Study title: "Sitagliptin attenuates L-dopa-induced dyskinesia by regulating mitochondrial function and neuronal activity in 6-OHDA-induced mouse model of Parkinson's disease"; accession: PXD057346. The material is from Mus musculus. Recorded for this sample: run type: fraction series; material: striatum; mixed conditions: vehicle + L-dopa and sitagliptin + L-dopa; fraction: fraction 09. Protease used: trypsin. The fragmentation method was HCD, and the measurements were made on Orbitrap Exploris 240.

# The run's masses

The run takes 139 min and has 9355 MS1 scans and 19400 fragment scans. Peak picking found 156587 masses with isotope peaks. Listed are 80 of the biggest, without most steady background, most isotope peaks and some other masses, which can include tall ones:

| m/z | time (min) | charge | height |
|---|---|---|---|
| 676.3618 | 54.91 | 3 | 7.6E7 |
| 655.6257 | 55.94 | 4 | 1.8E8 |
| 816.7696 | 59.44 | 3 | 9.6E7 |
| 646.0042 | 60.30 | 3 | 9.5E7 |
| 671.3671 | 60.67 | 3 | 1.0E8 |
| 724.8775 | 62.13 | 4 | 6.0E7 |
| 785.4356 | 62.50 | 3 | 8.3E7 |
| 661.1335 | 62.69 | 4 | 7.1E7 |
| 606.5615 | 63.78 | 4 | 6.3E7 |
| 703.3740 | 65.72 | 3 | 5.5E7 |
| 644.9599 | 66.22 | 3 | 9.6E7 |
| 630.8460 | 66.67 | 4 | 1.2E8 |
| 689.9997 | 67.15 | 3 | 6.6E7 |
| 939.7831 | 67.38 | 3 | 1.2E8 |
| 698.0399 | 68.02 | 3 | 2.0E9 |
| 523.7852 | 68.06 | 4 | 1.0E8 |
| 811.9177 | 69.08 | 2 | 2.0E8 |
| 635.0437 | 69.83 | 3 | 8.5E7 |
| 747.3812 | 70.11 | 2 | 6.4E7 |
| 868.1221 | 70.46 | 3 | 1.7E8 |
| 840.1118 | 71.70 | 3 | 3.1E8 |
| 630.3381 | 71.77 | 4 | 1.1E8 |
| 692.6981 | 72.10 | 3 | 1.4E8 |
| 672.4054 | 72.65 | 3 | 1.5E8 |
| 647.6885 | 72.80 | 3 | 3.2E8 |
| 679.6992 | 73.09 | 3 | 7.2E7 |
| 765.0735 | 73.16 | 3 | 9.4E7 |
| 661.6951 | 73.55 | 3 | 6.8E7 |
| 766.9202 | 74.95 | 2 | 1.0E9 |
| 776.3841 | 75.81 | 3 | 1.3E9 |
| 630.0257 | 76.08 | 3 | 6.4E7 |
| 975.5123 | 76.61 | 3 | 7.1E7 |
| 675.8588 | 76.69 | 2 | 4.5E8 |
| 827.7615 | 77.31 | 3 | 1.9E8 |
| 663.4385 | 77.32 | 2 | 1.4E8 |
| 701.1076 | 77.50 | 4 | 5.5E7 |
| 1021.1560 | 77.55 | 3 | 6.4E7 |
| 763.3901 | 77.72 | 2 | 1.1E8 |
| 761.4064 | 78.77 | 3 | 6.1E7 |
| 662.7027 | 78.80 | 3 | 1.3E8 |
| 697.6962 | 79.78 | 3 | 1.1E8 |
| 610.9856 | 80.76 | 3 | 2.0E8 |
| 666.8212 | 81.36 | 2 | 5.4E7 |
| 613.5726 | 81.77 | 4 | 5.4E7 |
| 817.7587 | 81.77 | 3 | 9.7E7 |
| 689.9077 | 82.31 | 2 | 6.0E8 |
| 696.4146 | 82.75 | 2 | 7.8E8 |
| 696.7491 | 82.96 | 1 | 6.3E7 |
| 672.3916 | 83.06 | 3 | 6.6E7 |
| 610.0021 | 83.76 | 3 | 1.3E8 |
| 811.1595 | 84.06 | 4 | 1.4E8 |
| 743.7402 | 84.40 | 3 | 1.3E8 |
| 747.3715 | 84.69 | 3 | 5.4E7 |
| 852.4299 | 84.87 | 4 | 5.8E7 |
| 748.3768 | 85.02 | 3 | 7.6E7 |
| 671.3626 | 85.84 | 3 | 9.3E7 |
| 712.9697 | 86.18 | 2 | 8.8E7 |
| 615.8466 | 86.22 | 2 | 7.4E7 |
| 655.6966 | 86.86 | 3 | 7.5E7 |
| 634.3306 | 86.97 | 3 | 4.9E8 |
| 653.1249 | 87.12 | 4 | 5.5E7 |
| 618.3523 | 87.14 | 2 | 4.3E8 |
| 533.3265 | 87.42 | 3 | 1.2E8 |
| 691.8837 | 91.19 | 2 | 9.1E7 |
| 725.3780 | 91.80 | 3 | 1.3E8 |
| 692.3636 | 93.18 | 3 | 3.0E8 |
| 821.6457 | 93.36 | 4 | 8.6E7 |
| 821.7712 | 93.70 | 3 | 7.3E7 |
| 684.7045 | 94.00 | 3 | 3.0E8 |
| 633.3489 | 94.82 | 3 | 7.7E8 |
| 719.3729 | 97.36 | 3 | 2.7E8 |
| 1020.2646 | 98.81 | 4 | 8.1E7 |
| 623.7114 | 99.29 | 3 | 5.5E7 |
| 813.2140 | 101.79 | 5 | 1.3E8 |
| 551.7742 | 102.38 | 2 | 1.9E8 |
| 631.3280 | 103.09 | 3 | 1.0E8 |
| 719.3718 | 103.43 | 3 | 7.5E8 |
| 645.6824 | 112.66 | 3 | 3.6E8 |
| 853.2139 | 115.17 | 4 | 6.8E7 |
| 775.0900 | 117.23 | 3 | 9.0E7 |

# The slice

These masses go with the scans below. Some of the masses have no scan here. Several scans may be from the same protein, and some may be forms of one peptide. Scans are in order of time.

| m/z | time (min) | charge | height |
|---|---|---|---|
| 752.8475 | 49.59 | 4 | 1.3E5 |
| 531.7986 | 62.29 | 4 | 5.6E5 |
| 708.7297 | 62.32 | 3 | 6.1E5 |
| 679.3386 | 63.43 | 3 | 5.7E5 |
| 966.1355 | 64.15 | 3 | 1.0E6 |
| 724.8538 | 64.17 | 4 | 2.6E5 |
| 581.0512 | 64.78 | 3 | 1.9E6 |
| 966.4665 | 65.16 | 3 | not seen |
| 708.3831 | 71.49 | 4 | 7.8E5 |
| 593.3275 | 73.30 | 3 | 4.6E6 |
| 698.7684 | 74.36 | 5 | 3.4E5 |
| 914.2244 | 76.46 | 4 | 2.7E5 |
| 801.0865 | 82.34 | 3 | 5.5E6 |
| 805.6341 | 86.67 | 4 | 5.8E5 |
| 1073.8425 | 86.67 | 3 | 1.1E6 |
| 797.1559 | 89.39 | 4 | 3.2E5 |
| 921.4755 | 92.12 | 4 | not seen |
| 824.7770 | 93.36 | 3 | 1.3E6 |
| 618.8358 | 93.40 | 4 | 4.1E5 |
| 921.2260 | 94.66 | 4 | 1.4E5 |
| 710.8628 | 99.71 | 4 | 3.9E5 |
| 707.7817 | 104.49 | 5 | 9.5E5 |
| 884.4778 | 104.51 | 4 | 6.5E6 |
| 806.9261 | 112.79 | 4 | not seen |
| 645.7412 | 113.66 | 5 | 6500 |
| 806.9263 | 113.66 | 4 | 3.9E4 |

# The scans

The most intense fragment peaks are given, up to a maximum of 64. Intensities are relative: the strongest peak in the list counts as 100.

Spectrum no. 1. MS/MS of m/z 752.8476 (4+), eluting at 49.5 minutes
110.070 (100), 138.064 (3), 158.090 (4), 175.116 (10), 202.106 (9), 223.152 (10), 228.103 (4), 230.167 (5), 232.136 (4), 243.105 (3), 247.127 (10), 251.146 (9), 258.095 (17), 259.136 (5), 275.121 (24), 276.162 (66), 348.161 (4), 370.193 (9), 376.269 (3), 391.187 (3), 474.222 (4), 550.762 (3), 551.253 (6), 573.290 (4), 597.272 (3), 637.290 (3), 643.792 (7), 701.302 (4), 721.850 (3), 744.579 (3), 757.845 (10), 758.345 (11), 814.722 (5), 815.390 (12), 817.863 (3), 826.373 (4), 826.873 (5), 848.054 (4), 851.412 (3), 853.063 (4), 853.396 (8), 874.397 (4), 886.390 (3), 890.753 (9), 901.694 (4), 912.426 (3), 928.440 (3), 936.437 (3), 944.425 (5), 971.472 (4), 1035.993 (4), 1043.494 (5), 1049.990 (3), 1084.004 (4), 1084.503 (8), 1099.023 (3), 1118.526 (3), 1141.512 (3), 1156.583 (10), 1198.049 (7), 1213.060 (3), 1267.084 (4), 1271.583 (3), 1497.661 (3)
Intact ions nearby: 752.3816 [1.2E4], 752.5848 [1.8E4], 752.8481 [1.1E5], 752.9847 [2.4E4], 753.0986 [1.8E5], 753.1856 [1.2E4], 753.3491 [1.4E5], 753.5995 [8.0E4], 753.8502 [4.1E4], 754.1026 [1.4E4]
Leading candidate: unidentified

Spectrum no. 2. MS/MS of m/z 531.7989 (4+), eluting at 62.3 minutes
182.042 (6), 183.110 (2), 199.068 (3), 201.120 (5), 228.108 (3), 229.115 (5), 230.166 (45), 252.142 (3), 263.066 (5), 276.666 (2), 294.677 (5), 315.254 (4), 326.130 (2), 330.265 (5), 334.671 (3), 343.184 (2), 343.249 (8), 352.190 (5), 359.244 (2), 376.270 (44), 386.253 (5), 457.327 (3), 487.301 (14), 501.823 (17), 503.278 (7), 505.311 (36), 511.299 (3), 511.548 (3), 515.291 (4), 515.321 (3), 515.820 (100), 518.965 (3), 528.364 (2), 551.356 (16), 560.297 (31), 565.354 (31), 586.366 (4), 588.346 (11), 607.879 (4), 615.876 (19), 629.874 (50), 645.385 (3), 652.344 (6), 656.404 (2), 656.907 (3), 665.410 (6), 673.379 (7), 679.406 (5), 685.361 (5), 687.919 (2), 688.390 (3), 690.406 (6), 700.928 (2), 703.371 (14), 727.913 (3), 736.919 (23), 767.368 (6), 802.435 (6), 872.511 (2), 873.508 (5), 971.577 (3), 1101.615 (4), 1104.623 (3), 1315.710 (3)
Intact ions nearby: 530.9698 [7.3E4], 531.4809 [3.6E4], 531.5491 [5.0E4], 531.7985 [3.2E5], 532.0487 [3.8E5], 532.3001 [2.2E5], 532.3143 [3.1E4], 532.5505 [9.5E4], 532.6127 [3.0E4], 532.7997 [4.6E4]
Leading candidate: (+229.16)-LC(+57.02)GLK(+229.16)VEVDM(+15.99)EK(+229.16)
Match probability: 0.99
Protein: SWI/SNF-related matrix-associated actin-dependent regulator of chromatin subfamily E member 1 (Smarce1, O54941)
Fragment matches: VE-CO internal 201.120, VE internal 229.115, tag ion 230.166, DM(+15.99) internal 263.066, a1 315.254, b1 343.249, y1-NH3 359.244, y1 376.270, K(+229.16)V internal 457.327, y2-H2O 487.301, b2 503.278, y2 505.311, b5^2 515.820, GLK(+229.16) internal 528.364, b3 560.297, b6^2 565.354, K(+229.16)VE internal 586.366, y3-CH4SO 588.346, b7^2 629.874, a4 645.385, y3 652.344, b4 673.379, b8^2 679.406, C(+57.02)GLK(+229.16) internal 688.390, y4-CH4SO 703.371, b9-H2O^2 727.913, b9^2 736.919, y4 767.368, y5-CH4SO 802.435

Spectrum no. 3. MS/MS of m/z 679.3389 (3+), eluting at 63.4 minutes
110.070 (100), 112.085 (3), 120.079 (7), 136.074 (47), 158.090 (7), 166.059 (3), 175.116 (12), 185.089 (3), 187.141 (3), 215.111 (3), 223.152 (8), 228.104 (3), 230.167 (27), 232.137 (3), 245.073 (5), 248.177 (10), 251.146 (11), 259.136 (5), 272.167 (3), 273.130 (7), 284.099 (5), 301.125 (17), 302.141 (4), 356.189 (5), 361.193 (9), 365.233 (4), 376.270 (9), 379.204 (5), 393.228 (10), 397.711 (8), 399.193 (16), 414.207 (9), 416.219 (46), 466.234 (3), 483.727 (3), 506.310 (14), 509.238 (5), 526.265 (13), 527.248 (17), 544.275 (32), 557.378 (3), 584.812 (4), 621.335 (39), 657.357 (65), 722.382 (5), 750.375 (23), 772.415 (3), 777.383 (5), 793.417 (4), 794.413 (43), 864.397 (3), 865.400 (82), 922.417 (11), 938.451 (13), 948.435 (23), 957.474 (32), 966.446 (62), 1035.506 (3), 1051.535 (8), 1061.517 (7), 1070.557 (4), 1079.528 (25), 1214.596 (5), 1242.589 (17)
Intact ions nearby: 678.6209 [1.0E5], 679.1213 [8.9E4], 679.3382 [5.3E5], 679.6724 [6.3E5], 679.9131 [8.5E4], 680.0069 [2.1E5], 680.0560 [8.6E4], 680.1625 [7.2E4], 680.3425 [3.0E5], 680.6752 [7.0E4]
Leading candidate: (+229.16)-YLDEDTIYHLQPSGR
Match probability: 0.99
Protein: S-adenosylmethionine synthase isoform type-2 (Mat2a, Q3THS6)
Fragment matches: H immonium 110.070, R-NH3 immonium 112.085, Y immonium 136.074, y1-NH3 158.090, y1 175.116, PS internal 185.089, y2-NH3 215.111, HL-CO internal 223.152, tag ion 230.167, y2 232.137, DE internal 245.073, HL internal 251.146, YH-CO internal 273.130, YH internal 301.125, y3-NH3 302.141, a1 365.233, HLQ internal 379.204, b1 393.228, y7^2 397.711, y4-NH3 399.193, IYH internal 414.207, y4 416.219, b2 506.310, y5-H2O 526.265, y5-NH3 527.248, y5 544.275, b3 621.335, y6 657.357, a4 722.382, b4 750.375, y7-NH3 777.383, y7 794.413, b5 865.400, a6 938.451, b6-H2O 948.435, y8 957.474, b6 966.446, a7 1051.535, b7-H2O 1061.517, y9 1070.557, b7 1079.528, a8 1214.596, b8 1242.589

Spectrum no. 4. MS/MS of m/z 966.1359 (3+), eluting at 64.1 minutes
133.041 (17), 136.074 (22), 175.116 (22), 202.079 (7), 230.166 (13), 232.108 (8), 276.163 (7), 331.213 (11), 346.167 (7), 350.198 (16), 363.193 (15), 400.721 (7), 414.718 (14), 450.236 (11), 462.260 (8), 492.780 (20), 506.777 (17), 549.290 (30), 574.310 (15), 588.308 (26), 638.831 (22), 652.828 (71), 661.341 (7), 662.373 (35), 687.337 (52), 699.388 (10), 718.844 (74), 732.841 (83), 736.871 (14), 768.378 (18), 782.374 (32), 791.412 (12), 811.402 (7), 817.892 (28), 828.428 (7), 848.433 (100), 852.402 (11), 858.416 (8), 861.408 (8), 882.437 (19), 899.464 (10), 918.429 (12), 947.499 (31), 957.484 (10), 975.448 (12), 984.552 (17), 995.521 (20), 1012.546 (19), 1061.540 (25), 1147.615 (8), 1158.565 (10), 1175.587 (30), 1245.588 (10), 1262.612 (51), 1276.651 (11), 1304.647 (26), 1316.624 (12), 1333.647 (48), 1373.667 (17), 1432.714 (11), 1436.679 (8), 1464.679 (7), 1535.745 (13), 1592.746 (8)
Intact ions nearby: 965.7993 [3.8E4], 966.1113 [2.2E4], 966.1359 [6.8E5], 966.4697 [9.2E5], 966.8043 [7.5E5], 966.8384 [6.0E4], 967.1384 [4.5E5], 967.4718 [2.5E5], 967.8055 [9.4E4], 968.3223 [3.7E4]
Leading candidate: (+229.16)-TPRDEAIYEC(+57.02)VASNNVGEISVSTR
Match probability: 0.99
Protein: Receptor-type tyrosine-protein phosphatase delta (Ptprd, Q64487)
Fragment matches: C(cam) immonium 133.041, Y immonium 136.074, y1 175.116, SN internal 202.079, tag ion 230.166, y2 276.163, b1 331.213, y3-NH3 346.167, b4^2 350.198, y3 363.193, b5^2 414.718, b6^2 450.236, y4 462.260, b7^2 506.777, y5 549.290, b8^2 588.308, b9^2 652.828, y6 662.373, b4 699.388, b10^2 732.841, b11^2 782.374, y7 791.412, b5-NH3 811.402, b12^2 817.892, b5 828.428, y8 848.433, b13-H2O^2 852.402, b13^2 861.408, b6-NH3 882.437, b6 899.464, b14^2 918.429, y9 947.499, b15^2 975.448, a7 984.552, b7-NH3 995.521, b7 1012.546, y10 1061.540, y11-NH3 1158.565, y11 1175.587, y12-NH3 1245.588, y12 1262.612, a9 1276.651, b9 1304.647, y13-NH3 1316.624, y13 1333.647, y14 1432.714, a10 1436.679, b10 1464.679, y15 1592.746

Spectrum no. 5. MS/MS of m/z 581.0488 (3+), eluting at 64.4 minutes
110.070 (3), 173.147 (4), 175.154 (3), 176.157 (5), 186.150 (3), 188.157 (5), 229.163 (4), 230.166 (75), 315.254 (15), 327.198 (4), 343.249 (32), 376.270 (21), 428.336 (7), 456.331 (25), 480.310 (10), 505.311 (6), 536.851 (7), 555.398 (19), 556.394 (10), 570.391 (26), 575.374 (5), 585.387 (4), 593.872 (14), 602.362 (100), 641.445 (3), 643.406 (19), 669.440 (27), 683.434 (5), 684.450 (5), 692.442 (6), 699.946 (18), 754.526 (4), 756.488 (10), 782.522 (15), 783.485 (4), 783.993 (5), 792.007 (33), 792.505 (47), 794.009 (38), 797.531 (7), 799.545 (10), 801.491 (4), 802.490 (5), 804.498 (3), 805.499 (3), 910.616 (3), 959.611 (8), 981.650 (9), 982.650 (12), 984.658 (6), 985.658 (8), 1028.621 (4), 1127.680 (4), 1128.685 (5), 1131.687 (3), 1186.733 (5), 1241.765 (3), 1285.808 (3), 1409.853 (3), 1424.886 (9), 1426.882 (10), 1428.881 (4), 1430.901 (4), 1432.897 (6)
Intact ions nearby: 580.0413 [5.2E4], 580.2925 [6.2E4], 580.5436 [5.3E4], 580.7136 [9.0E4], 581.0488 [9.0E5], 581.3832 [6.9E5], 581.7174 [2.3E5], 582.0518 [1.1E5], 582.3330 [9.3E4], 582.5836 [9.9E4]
Leading candidate: (+229.16)-LIVNLK(+229.16)PEK(+229.16)
Match probability: 0.99
Protein: Receptor-type tyrosine-protein phosphatase delta (Ptprd, Q64487)
Fragment matches: tag ion 230.166, a1 315.254, IVN internal 327.198, b1 343.249, y1 376.270, a2 428.336, b2 456.331, y4^2 480.310, y2 505.311, y5^2 536.851, b3 555.398, b6^2 570.391, prec-NH3^3 575.374, NLK(+229.16) internal 585.387, y6^2 593.872, y3 602.362, a4 641.445, y7^2 643.406, b4 669.440, b8^2 683.434, VNLK(+229.16) internal 684.450, y8^2 699.946, a5 754.526, b5 782.522, y4 959.611, y6 1186.733, y7 1285.808

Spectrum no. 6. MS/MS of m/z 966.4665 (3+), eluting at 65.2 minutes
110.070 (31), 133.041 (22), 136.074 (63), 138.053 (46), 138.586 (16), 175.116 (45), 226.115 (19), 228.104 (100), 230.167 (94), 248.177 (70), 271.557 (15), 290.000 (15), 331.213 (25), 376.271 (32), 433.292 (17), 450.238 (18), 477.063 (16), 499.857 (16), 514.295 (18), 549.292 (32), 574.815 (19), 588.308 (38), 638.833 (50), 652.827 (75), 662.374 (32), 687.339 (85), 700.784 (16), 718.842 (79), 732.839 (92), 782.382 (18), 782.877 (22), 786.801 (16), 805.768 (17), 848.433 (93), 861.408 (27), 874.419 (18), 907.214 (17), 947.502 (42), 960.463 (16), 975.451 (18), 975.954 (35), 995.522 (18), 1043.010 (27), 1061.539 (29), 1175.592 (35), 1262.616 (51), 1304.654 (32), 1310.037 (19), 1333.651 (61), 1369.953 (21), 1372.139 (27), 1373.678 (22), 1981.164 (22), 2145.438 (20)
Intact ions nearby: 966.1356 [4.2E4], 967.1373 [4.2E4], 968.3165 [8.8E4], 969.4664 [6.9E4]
Leading candidate: (+229.16)-TPRDEAIYEC(+57.02)VASNNVGEISVSTR with an M+1 precursor
Match probability: 0.99
Protein: Receptor-type tyrosine-protein phosphatase delta (Ptprd, Q64487)
Fragment matches: C(cam) immonium 133.041, Y immonium 136.074, y2^2 138.586, y1 175.116, tag ion 230.167, b1 331.213, b6^2 450.238, y5 549.292, b8^2 588.308, b9^2 652.827, y6 662.374, b10^2 732.839, b11^2 782.382, b11^2+i 782.877, y8 848.433, b13^2 861.408, y9 947.502, prec-NH3^3 960.463, b15^2 975.451, b15^2+i 975.954, b7-NH3 995.522, y10 1061.539, y11 1175.592, y12 1262.616, b9 1304.654, y13 1333.651

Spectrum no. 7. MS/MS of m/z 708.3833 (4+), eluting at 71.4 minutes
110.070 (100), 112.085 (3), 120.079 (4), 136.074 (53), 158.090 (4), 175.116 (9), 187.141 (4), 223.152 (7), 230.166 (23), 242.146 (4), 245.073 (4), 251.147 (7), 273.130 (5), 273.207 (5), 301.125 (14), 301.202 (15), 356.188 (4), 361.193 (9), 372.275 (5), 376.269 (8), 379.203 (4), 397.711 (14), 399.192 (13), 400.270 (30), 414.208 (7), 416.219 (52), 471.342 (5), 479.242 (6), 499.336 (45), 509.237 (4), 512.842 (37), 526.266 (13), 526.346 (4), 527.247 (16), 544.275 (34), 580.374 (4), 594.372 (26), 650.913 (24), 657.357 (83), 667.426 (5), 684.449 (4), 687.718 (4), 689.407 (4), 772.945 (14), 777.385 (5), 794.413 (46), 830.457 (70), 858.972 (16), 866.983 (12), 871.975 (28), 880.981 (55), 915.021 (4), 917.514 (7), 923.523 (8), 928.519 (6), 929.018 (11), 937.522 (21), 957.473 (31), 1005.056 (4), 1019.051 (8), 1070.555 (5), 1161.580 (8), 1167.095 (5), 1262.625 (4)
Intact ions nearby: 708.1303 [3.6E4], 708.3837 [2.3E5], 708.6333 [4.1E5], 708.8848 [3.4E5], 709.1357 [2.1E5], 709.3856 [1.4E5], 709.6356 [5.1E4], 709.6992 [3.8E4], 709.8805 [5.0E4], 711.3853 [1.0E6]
Compared with scan 3, the neutral mass is about 794.51 Da heavier. The peaks in common include that scan's y1, y4, y5, y6, y7, y7^2, y8 and y9.
Leading candidate: (+229.16)-AVVPAK(+229.16)YLDEDTIYHLQPSGR
Match probability: 0.99
Protein: S-adenosylmethionine synthase isoform type-2 (Mat2a, Q3THS6)
Fragment matches: H immonium 110.070, R-NH3 immonium 112.085, Y immonium 136.074, y1-NH3 158.090, y1 175.116, HL-CO internal 223.152, tag ion 230.166, LQ internal 242.146, DE internal 245.073, HL internal 251.147, YH-CO internal 273.130, a1 273.207, YH internal 301.125, b1 301.202, a2 372.275, HLQ internal 379.203, y7^2 397.711, y4-NH3 399.192, b2 400.270, IYH internal 414.208, y4 416.219, a3 471.342, y8^2 479.242, b3 499.336, b6^2 512.842, y5-H2O 526.266, PAK(+229.16) internal 526.346, y5-NH3 527.247, y5 544.275, b7^2 594.372, b8^2 650.913, y6 657.357, b5 667.426, PAK(+229.16)Y internal 689.407, b10^2 772.945, y7-NH3 777.385, y7 794.413, b11^2 830.457, b12-H2O^2 871.975, b12^2 880.981, PAK(+229.16)YLD internal 917.514, b13-H2O^2 928.519, b13-NH3^2 929.018, b13^2 937.522, y8 957.473, b14^2 1019.051, y9 1070.555

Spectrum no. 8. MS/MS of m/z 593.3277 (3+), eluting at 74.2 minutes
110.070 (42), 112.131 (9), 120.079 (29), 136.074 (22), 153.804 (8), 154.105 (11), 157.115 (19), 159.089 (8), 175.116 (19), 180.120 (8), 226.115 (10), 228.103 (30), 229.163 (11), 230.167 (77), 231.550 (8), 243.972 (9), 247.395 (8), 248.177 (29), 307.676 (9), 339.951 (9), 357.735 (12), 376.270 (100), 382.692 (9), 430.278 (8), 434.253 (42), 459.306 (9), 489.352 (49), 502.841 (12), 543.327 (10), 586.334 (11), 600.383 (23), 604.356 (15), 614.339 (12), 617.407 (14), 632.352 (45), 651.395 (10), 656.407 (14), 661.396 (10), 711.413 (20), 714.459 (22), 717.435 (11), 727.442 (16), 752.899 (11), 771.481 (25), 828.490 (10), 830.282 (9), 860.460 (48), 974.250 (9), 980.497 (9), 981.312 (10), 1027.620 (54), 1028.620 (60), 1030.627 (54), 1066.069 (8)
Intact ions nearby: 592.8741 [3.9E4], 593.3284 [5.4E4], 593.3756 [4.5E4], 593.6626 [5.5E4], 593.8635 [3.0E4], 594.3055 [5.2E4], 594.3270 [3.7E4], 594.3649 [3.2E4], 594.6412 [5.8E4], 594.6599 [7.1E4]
Leading candidate: (+229.16)-GFPTIDM(+15.99)GPQLK(+229.16)
Match probability: 0.99
Protein: Receptor-type tyrosine-protein phosphatase delta (Ptprd, Q64487) (or a close relative)
Fragment matches: F immonium 120.079, tag ion 230.167, y4^2 357.735, y1 376.270, b2 434.253, y2 489.352, y3-NH3 600.383, a4 604.356, b4-H2O 614.339, y3 617.407, b4 632.352, y4 714.459, y5 771.481, b6 860.460

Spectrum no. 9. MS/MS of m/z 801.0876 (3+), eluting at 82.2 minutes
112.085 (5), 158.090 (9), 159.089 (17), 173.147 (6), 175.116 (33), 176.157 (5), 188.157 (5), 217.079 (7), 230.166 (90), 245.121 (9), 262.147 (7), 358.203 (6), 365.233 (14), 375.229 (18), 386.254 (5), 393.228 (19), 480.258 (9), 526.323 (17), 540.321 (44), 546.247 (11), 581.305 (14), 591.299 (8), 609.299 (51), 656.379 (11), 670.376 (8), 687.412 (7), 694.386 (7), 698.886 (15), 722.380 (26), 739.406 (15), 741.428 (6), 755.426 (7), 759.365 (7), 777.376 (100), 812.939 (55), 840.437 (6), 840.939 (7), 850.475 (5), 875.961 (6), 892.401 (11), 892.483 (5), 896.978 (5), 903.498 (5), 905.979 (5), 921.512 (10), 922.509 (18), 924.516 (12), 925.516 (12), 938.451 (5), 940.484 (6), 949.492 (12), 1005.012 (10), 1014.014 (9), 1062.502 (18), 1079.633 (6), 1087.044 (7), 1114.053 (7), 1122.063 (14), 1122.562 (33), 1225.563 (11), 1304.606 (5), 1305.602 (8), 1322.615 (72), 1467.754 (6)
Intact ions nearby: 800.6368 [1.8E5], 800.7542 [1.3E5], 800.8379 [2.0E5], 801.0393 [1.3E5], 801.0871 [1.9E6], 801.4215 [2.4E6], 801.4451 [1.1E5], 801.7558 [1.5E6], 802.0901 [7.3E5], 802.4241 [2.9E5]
Leading candidate: (+229.16)-YSEIK(+229.16)PYGLDWSELSR
Match probability: 0.99
Protein: Astrotactin-1 (Astn1, Q61137)
Fragment matches: R-NH3 immonium 112.085, y1-NH3 158.090, W immonium 159.089, y1 175.116, SE internal 217.079, tag ion 230.166, y2-NH3 245.121, y2 262.147, y3-NH3 358.203, a1 365.233, y3 375.229, b1 393.228, b2 480.258, b5^2 540.321, PYGLD internal 546.247, a3 581.305, y5 591.299, b3 609.299, b7^2 670.376, SEIK(+229.16) internal 687.412, a4 694.386, b8^2 698.886, b4 722.380, b9^2 755.426, y6-H2O 759.365, y6 777.376, b10^2 812.939, y12^2 840.437, y12^2+i 840.939, y7 892.401, y13^2 896.978, b11^2 905.979, b12-H2O^2 940.484, b12^2 949.492, y15^2 1005.012, b13^2 1014.014, y9 1062.502, b5 1079.633, y10 1225.563, y11-H2O 1304.606, y11-H2O+i 1305.602, y11 1322.615

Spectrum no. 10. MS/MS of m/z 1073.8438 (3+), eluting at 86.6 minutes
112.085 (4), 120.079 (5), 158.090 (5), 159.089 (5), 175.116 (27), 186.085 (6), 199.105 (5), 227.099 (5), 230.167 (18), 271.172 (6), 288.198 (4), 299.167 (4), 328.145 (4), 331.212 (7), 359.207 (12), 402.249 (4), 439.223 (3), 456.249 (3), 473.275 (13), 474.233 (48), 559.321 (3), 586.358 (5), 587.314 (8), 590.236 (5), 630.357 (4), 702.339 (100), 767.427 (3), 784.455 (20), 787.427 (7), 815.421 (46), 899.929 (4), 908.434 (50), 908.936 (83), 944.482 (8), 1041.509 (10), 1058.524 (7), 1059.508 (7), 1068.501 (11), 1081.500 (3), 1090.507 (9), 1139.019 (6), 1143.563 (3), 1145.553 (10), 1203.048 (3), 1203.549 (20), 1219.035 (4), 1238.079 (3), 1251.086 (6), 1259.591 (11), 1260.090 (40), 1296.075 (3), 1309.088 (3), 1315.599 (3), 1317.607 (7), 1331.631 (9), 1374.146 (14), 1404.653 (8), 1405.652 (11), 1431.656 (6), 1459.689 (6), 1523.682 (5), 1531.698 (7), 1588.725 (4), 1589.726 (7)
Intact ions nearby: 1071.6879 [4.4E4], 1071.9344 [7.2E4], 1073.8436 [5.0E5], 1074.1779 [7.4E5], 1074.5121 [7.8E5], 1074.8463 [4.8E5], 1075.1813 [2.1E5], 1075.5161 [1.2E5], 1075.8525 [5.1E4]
Leading candidate: (+229.16)-EDIDLPETFDAREQWSNC(+57.02)PTIGQIR
Match probability: 0.99
Protein: Cathepsin B (Ctsb, P10605)
Fragment matches: R-NH3 immonium 112.085, F immonium 120.079, y1-NH3 158.090, W immonium 159.089, y1 175.116, GQ internal 186.085, PT internal 199.105, PE internal 227.099, tag ion 230.167, y2-NH3 271.172, y2 288.198, IGQ internal 299.167, PET internal 328.145, a1 331.212, b1 359.207, y4-NH3 456.249, y4 473.275, b2 474.233, a3 559.321, y5 586.358, b3 587.314, PETFD internal 590.236, b4 702.339, y7-NH3 767.427, y7 784.455, a5 787.427, b5 815.421, y15-NH3^2 899.929, y15^2 908.434, y15^2+i 908.936, y8 944.482, b7 1041.509, y9 1058.524, b16^2 1081.500, y10 1145.553, y20^2 1203.048, y21-NH3^2 1251.086, y21^2 1259.591, y11 1331.631, b10 1404.653, b10+i 1405.652, y12 1459.689, y13 1588.725, y13+i 1589.726

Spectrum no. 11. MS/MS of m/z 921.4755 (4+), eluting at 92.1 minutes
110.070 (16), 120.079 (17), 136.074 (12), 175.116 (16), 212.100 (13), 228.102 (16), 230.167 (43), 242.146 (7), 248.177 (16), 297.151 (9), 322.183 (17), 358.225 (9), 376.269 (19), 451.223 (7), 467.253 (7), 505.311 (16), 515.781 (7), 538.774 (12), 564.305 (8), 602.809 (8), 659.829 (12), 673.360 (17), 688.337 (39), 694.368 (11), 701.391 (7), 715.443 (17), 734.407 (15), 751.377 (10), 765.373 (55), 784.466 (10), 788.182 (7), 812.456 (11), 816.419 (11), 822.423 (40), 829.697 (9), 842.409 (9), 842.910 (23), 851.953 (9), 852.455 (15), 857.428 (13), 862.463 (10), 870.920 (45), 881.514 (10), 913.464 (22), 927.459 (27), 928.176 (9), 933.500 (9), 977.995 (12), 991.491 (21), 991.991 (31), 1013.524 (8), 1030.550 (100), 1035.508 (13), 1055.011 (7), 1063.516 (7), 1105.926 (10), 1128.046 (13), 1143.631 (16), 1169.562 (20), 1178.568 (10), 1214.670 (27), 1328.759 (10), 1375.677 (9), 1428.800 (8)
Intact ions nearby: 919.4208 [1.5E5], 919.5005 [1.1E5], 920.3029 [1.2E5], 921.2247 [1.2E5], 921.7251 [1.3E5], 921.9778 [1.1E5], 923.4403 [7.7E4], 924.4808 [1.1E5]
Leading candidate: (+229.16)-QTVN(+0.98)RGGGGFGGGPGPGGLQSGQTIALPAQGLIEFR with an M+1 precursor
Match probability: 0.80
Alternative assignments: (+229.16)-QTVN(+0.98)RGGGGFGGGPGPGGLQSGQ(+0.98)TIALPAQGLIEFR (prob. 0.05)
A deamidated peptide is hard to tell from a heavier isotope of the unmodified one.
Protein: Transcriptional regulator protein Pur-beta (Purb, O35295)
Fragment matches (first sequence): F immonium 120.079, y1 175.116, GGP internal 212.100, tag ion 230.167, LQ internal 242.146, PAQ internal 297.151, y2 322.183, b1 358.225, y3 451.223, y8^2 467.253, y9^2 515.781, y4 564.305, b10^2 602.809, b12^2 659.829, b4 673.360, b13^2 688.337, y6 734.407, b15^2 765.373, b17^2 842.409, b17^2+i 842.910, y7 862.463, b18^2 870.920, b19^2 927.459, y8 933.500, b20^2 991.491, b20^2+i 991.991, y9-NH3 1013.524, y9 1030.550, b22-NH3^2 1055.011, b22^2 1063.516, y10 1143.631, b24-NH3^2 1169.562, y11 1214.670, b13 1375.677, y13 1428.800

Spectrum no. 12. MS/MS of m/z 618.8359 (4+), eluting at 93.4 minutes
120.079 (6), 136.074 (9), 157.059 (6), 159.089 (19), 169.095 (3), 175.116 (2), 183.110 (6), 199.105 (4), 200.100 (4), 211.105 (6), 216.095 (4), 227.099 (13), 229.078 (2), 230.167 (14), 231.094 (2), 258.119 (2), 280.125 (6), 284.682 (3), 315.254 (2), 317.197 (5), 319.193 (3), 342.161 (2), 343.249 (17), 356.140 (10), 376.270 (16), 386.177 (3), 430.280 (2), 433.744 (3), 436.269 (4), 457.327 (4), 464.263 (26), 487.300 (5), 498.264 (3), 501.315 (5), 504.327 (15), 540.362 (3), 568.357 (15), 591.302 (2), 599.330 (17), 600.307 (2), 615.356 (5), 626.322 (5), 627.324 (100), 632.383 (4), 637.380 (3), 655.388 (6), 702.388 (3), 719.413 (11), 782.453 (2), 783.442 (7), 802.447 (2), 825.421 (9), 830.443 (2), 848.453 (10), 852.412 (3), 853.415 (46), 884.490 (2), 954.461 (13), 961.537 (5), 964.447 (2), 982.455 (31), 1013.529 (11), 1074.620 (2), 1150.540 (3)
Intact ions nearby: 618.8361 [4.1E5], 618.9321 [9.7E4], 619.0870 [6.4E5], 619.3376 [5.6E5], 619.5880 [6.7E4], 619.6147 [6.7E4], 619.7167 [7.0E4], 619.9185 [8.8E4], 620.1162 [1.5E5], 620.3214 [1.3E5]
Leading candidate: (+229.16)-LPQSQTEWAQLLESQQK(+229.16)
Match probability: 0.99
Protein: Protein Aster-B (Gramd1b, Q80TI0)
Fragment matches: W immonium 159.089, tag ion 230.167, a1 315.254, b1 343.249, y1 376.270, WAQ internal 386.177, y2-NH3 487.300, y2 504.327, a3 540.362, b3 568.357, y3-NH3 615.356, y3 632.383, b4-H2O 637.380, b4 655.388, y4-NH3 702.388, y4 719.413, b5 783.442, y5-H2O 830.443, y5 848.453, b6 884.490, y6 961.537, b7 1013.529, y7 1074.620

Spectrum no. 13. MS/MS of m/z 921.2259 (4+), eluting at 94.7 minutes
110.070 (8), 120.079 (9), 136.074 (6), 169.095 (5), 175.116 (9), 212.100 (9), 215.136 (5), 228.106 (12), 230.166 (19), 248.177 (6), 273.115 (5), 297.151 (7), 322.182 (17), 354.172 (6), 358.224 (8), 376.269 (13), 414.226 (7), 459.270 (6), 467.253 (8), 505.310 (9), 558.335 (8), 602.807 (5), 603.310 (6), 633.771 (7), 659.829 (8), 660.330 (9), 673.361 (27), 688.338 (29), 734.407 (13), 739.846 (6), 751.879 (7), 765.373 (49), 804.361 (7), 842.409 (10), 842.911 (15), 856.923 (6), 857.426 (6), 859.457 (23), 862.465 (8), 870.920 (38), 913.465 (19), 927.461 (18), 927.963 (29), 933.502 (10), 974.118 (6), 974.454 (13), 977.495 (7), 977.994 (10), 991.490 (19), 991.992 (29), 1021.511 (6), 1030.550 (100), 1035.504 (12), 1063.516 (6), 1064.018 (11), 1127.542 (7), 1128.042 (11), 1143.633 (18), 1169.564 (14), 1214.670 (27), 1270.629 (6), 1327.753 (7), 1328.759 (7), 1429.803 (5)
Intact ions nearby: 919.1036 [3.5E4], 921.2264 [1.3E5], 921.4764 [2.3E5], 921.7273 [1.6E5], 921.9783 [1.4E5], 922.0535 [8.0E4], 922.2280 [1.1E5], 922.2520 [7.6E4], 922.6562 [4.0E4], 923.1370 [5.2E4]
Leading candidate: (+229.16)-QTVN(+0.98)RGGGGFGGGPGPGGLQSGQTIALPAQGLIEFR
Match probability: 0.98
Protein: Transcriptional regulator protein Pur-beta (Purb, O35295)
Fragment matches: F immonium 120.079, PA internal 169.095, y1 175.116, GGP internal 212.100, TI internal 215.136, tag ion 230.166, QSG internal 273.115, PAQ internal 297.151, y2 322.182, PAQG internal 354.172, b1 358.224, QTIA internal 414.226, b2 459.270, y8^2 467.253, b3 558.335, b10^2 602.807, b10^2+i 603.310, b12^2 659.829, b12^2+i 660.330, b4 673.361, b13^2 688.338, y6 734.407, b15^2 765.373, b17^2 842.409, b17^2+i 842.911, y7 862.465, b18^2 870.920, b19^2 927.461, b19^2+i 927.963, y8 933.502, b20^2 991.490, b20^2+i 991.992, y9 1030.550, b22^2 1063.516, b22^2+i 1064.018, b23^2 1127.542, b23^2+i 1128.042, y10 1143.633, b24-NH3^2 1169.564, y11 1214.670, y12 1327.753, y12+i 1328.759

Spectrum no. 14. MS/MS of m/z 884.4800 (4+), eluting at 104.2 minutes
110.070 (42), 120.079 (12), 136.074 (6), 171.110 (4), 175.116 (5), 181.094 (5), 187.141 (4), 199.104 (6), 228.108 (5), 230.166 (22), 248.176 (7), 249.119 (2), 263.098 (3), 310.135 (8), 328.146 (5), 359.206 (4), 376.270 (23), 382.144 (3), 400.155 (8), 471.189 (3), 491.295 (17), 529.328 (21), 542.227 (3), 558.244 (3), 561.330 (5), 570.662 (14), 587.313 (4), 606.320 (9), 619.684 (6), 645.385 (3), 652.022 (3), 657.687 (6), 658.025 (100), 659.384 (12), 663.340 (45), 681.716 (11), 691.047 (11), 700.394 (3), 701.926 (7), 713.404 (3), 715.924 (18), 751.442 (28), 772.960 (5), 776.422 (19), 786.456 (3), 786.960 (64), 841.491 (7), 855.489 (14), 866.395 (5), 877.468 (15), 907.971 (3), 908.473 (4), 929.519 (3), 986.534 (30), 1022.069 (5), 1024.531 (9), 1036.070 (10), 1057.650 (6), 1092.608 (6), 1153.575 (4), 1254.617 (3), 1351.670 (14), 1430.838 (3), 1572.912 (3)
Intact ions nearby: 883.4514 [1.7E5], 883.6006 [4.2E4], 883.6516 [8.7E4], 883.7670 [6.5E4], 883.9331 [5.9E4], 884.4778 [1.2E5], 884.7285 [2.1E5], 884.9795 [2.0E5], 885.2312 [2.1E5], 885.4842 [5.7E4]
Leading candidate: (+229.16)-EVELK(+229.16)PYIAAHFDVLPTEFTLGDDK(+229.16)
Match probability: 0.99
Protein: Receptor-type tyrosine-protein phosphatase delta (Ptprd, Q64487)
Fragment matches: H immonium 110.070, F immonium 120.079, Y immonium 136.074, LG internal 171.110, PT-H2O internal 181.094, PT internal 199.104, tag ion 230.166, FT internal 249.119, FD internal 263.098, PTE-H2O internal 310.135, PTE internal 328.146, b1 359.206, y1 376.270, HFD internal 400.155, AHFD internal 471.189, y2 491.295, b5^2 529.328, b11^3 570.662, b3 587.313, y3 606.320, b12^3 619.684, b13^3 658.025, b7^2 659.384, y4 663.340, b14^3 691.047, b4 700.394, b8^2 715.924, b9^2 751.442, y5 776.422, b10^2 786.960, b11^2 855.489, y6 877.468, b13^2 986.534, y7 1024.531, b14^2 1036.070, b5 1057.650, b15^2 1092.608, y8 1153.575, y9 1254.617, y10 1351.670, b8 1430.838, b10 1572.912

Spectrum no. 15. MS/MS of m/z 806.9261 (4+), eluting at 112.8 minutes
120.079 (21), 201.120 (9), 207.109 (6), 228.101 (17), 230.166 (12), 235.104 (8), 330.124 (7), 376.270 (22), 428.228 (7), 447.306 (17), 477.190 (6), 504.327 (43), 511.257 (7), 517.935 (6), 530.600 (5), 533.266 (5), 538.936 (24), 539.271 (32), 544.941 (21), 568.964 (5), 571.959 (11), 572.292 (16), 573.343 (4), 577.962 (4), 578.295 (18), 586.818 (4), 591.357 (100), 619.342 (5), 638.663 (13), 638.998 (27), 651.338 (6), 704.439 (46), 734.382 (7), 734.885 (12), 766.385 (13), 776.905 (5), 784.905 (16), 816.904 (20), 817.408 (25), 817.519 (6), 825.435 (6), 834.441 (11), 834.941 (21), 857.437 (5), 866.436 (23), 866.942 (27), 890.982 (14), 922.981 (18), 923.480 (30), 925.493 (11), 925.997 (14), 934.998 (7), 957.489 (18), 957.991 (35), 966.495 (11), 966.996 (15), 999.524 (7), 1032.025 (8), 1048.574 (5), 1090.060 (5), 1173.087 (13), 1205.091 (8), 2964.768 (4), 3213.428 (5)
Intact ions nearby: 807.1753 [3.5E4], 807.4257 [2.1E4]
Leading candidate: (+229.16)-M(+15.99)DHSK(+229.16)VETETVLSFVDDIISGAK(+229.16)
Match probability: 0.99
Protein: Astrotactin-1 (Astn1, Q61137)
Fragment matches: F immonium 120.079, TV internal 201.120, SF-CO internal 207.109, tag ion 230.166, SF internal 235.104, VDD internal 330.124, y1 376.270, b2-CH4SO 428.228, y2 447.306, FVDD internal 477.190, y3 504.327, b9^3 511.257, b10^3 544.941, y4-H2O 573.343, b11^3 577.962, b6^2 586.818, y4 591.357, b7^2 651.338, y5 704.439, b9^2 766.385, b10^2 816.904, b10^2+i 817.408, y6 817.519, b11-H2O^2 857.437, b11^2 866.436, b11^2+i 866.942, b12^2 922.981, b12^2+i 923.480, b13-H2O^2 957.489, b13-NH3^2 957.991, b13^2 966.495, b13^2+i 966.996

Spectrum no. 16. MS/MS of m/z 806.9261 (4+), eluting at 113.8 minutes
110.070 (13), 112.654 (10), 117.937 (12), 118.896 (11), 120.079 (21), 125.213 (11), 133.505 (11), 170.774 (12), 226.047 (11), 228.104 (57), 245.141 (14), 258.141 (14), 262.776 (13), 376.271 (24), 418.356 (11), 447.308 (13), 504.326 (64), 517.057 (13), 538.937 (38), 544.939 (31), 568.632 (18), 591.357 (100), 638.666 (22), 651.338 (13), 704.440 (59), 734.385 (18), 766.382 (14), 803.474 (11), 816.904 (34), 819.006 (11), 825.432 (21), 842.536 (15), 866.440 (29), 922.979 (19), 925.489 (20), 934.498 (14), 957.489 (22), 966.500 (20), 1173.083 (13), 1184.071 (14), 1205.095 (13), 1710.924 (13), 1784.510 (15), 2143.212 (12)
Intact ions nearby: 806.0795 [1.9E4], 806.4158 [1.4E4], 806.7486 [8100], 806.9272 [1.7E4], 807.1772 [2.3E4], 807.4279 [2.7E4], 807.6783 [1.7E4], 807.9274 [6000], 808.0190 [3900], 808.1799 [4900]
Same precursor as scan 15. The peaks in common include that scan's b11^2, b12^2, b13^2, y1, y2, y3, y4 and y5.
Leading candidate: (+229.16)-M(+15.99)DHSK(+229.16)VETETVLSFVDDIISGAK(+229.16)
Match probability: 0.99
Protein: Astrotactin-1 (Astn1, Q61137)
Fragment matches: H immonium 110.070, F immonium 120.079, ISG internal 258.141, y1 376.271, y2 447.308, y3 504.326, b10^3 544.939, y4 591.357, b7^2 651.338, y5 704.440, b9^2 766.382, b10^2 816.904, b11^2 866.440, b12^2 922.979, b13-H2O^2 957.489, b13^2 966.500

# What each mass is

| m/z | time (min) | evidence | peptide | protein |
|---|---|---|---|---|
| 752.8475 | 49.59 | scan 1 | unknown | - |
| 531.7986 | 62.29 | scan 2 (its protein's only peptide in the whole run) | (+229.16)-LC(+57.02)GLK(+229.16)VEVDM(+15.99)EK(+229.16) | Smarce1 (rests on one peptide) |
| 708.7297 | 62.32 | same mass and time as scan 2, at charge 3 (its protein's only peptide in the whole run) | (+229.16)-LC(+57.02)GLK(+229.16)VEVDM(+15.99)EK(+229.16) | Smarce1 (rests on one peptide) |
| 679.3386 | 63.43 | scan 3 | (+229.16)-YLDEDTIYHLQPSGR | Mat2a |
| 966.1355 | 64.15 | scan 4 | (+229.16)-TPRDEAIYEC(+57.02)VASNNVGEISVSTR | Ptprd |
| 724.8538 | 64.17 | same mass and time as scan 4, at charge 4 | (+229.16)-TPRDEAIYEC(+57.02)VASNNVGEISVSTR | Ptprd |
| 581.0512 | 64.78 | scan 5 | (+229.16)-LIVNLK(+229.16)PEK(+229.16) | Ptprd |
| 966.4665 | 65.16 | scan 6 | (+229.16)-TPRDEAIYEC(+57.02)VASNNVGEISVSTR with an M+1 precursor | Ptprd |
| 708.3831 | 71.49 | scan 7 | (+229.16)-AVVPAK(+229.16)YLDEDTIYHLQPSGR | Mat2a |
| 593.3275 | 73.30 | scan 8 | (+229.16)-GFPTIDM(+15.99)GPQLK(+229.16) | Ptprd (or a close relative) |
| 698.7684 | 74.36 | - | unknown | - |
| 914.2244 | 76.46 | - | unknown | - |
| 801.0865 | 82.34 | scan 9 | (+229.16)-YSEIK(+229.16)PYGLDWSELSR | Astn1 |
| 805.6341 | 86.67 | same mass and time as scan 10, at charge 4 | (+229.16)-EDIDLPETFDAREQWSNC(+57.02)PTIGQIR | Ctsb |
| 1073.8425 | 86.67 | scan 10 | (+229.16)-EDIDLPETFDAREQWSNC(+57.02)PTIGQIR | Ctsb |
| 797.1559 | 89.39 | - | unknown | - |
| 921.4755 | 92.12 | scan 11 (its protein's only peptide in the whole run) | (+229.16)-QTVN(+0.98)RGGGGFGGGPGPGGLQSGQTIALPAQGLIEFR with an M+1 precursor (uncertain) | Purb (rests on one peptide) |
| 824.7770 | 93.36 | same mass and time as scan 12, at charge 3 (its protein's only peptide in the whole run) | (+229.16)-LPQSQTEWAQLLESQQK(+229.16) | Gramd1b (rests on one peptide) |
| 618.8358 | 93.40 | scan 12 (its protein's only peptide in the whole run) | (+229.16)-LPQSQTEWAQLLESQQK(+229.16) | Gramd1b (rests on one peptide) |
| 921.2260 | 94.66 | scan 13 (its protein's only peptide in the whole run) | (+229.16)-QTVN(+0.98)RGGGGFGGGPGPGGLQSGQTIALPAQGLIEFR | Purb (rests on one peptide) |
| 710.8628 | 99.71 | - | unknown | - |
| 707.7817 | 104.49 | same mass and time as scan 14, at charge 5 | (+229.16)-EVELK(+229.16)PYIAAHFDVLPTEFTLGDDK(+229.16) | Ptprd |
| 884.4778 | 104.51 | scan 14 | (+229.16)-EVELK(+229.16)PYIAAHFDVLPTEFTLGDDK(+229.16) | Ptprd |
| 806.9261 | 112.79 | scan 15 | (+229.16)-M(+15.99)DHSK(+229.16)VETETVLSFVDDIISGAK(+229.16) | Astn1 |
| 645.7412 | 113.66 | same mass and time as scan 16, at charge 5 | (+229.16)-M(+15.99)DHSK(+229.16)VETETVLSFVDDIISGAK(+229.16) | Astn1 |
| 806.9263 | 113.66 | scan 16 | (+229.16)-M(+15.99)DHSK(+229.16)VETETVLSFVDDIISGAK(+229.16) | Astn1 |

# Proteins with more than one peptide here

- Scans 3 and 7: 2 peptides of S-adenosylmethionine synthase isoform type-2 (Mat2a, Q3THS6). These scans cover residues 229-249 of its 395 residues.
- Scans 4, 5, 6, 8 and 14: 4 peptides of Receptor-type tyrosine-protein phosphatase delta (Ptprd, Q64487). These scans cover residues 89-112, 124-135, 1071-1079 and 1185-1209 of its 1912 residues. 1 of the peptides could also come from a close relative.
- Scans 9, 15 and 16: 2 peptides of Astrotactin-1 (Astn1, Q61137). These scans cover residues 1076-1098 and 1263-1278 of its 1302 residues.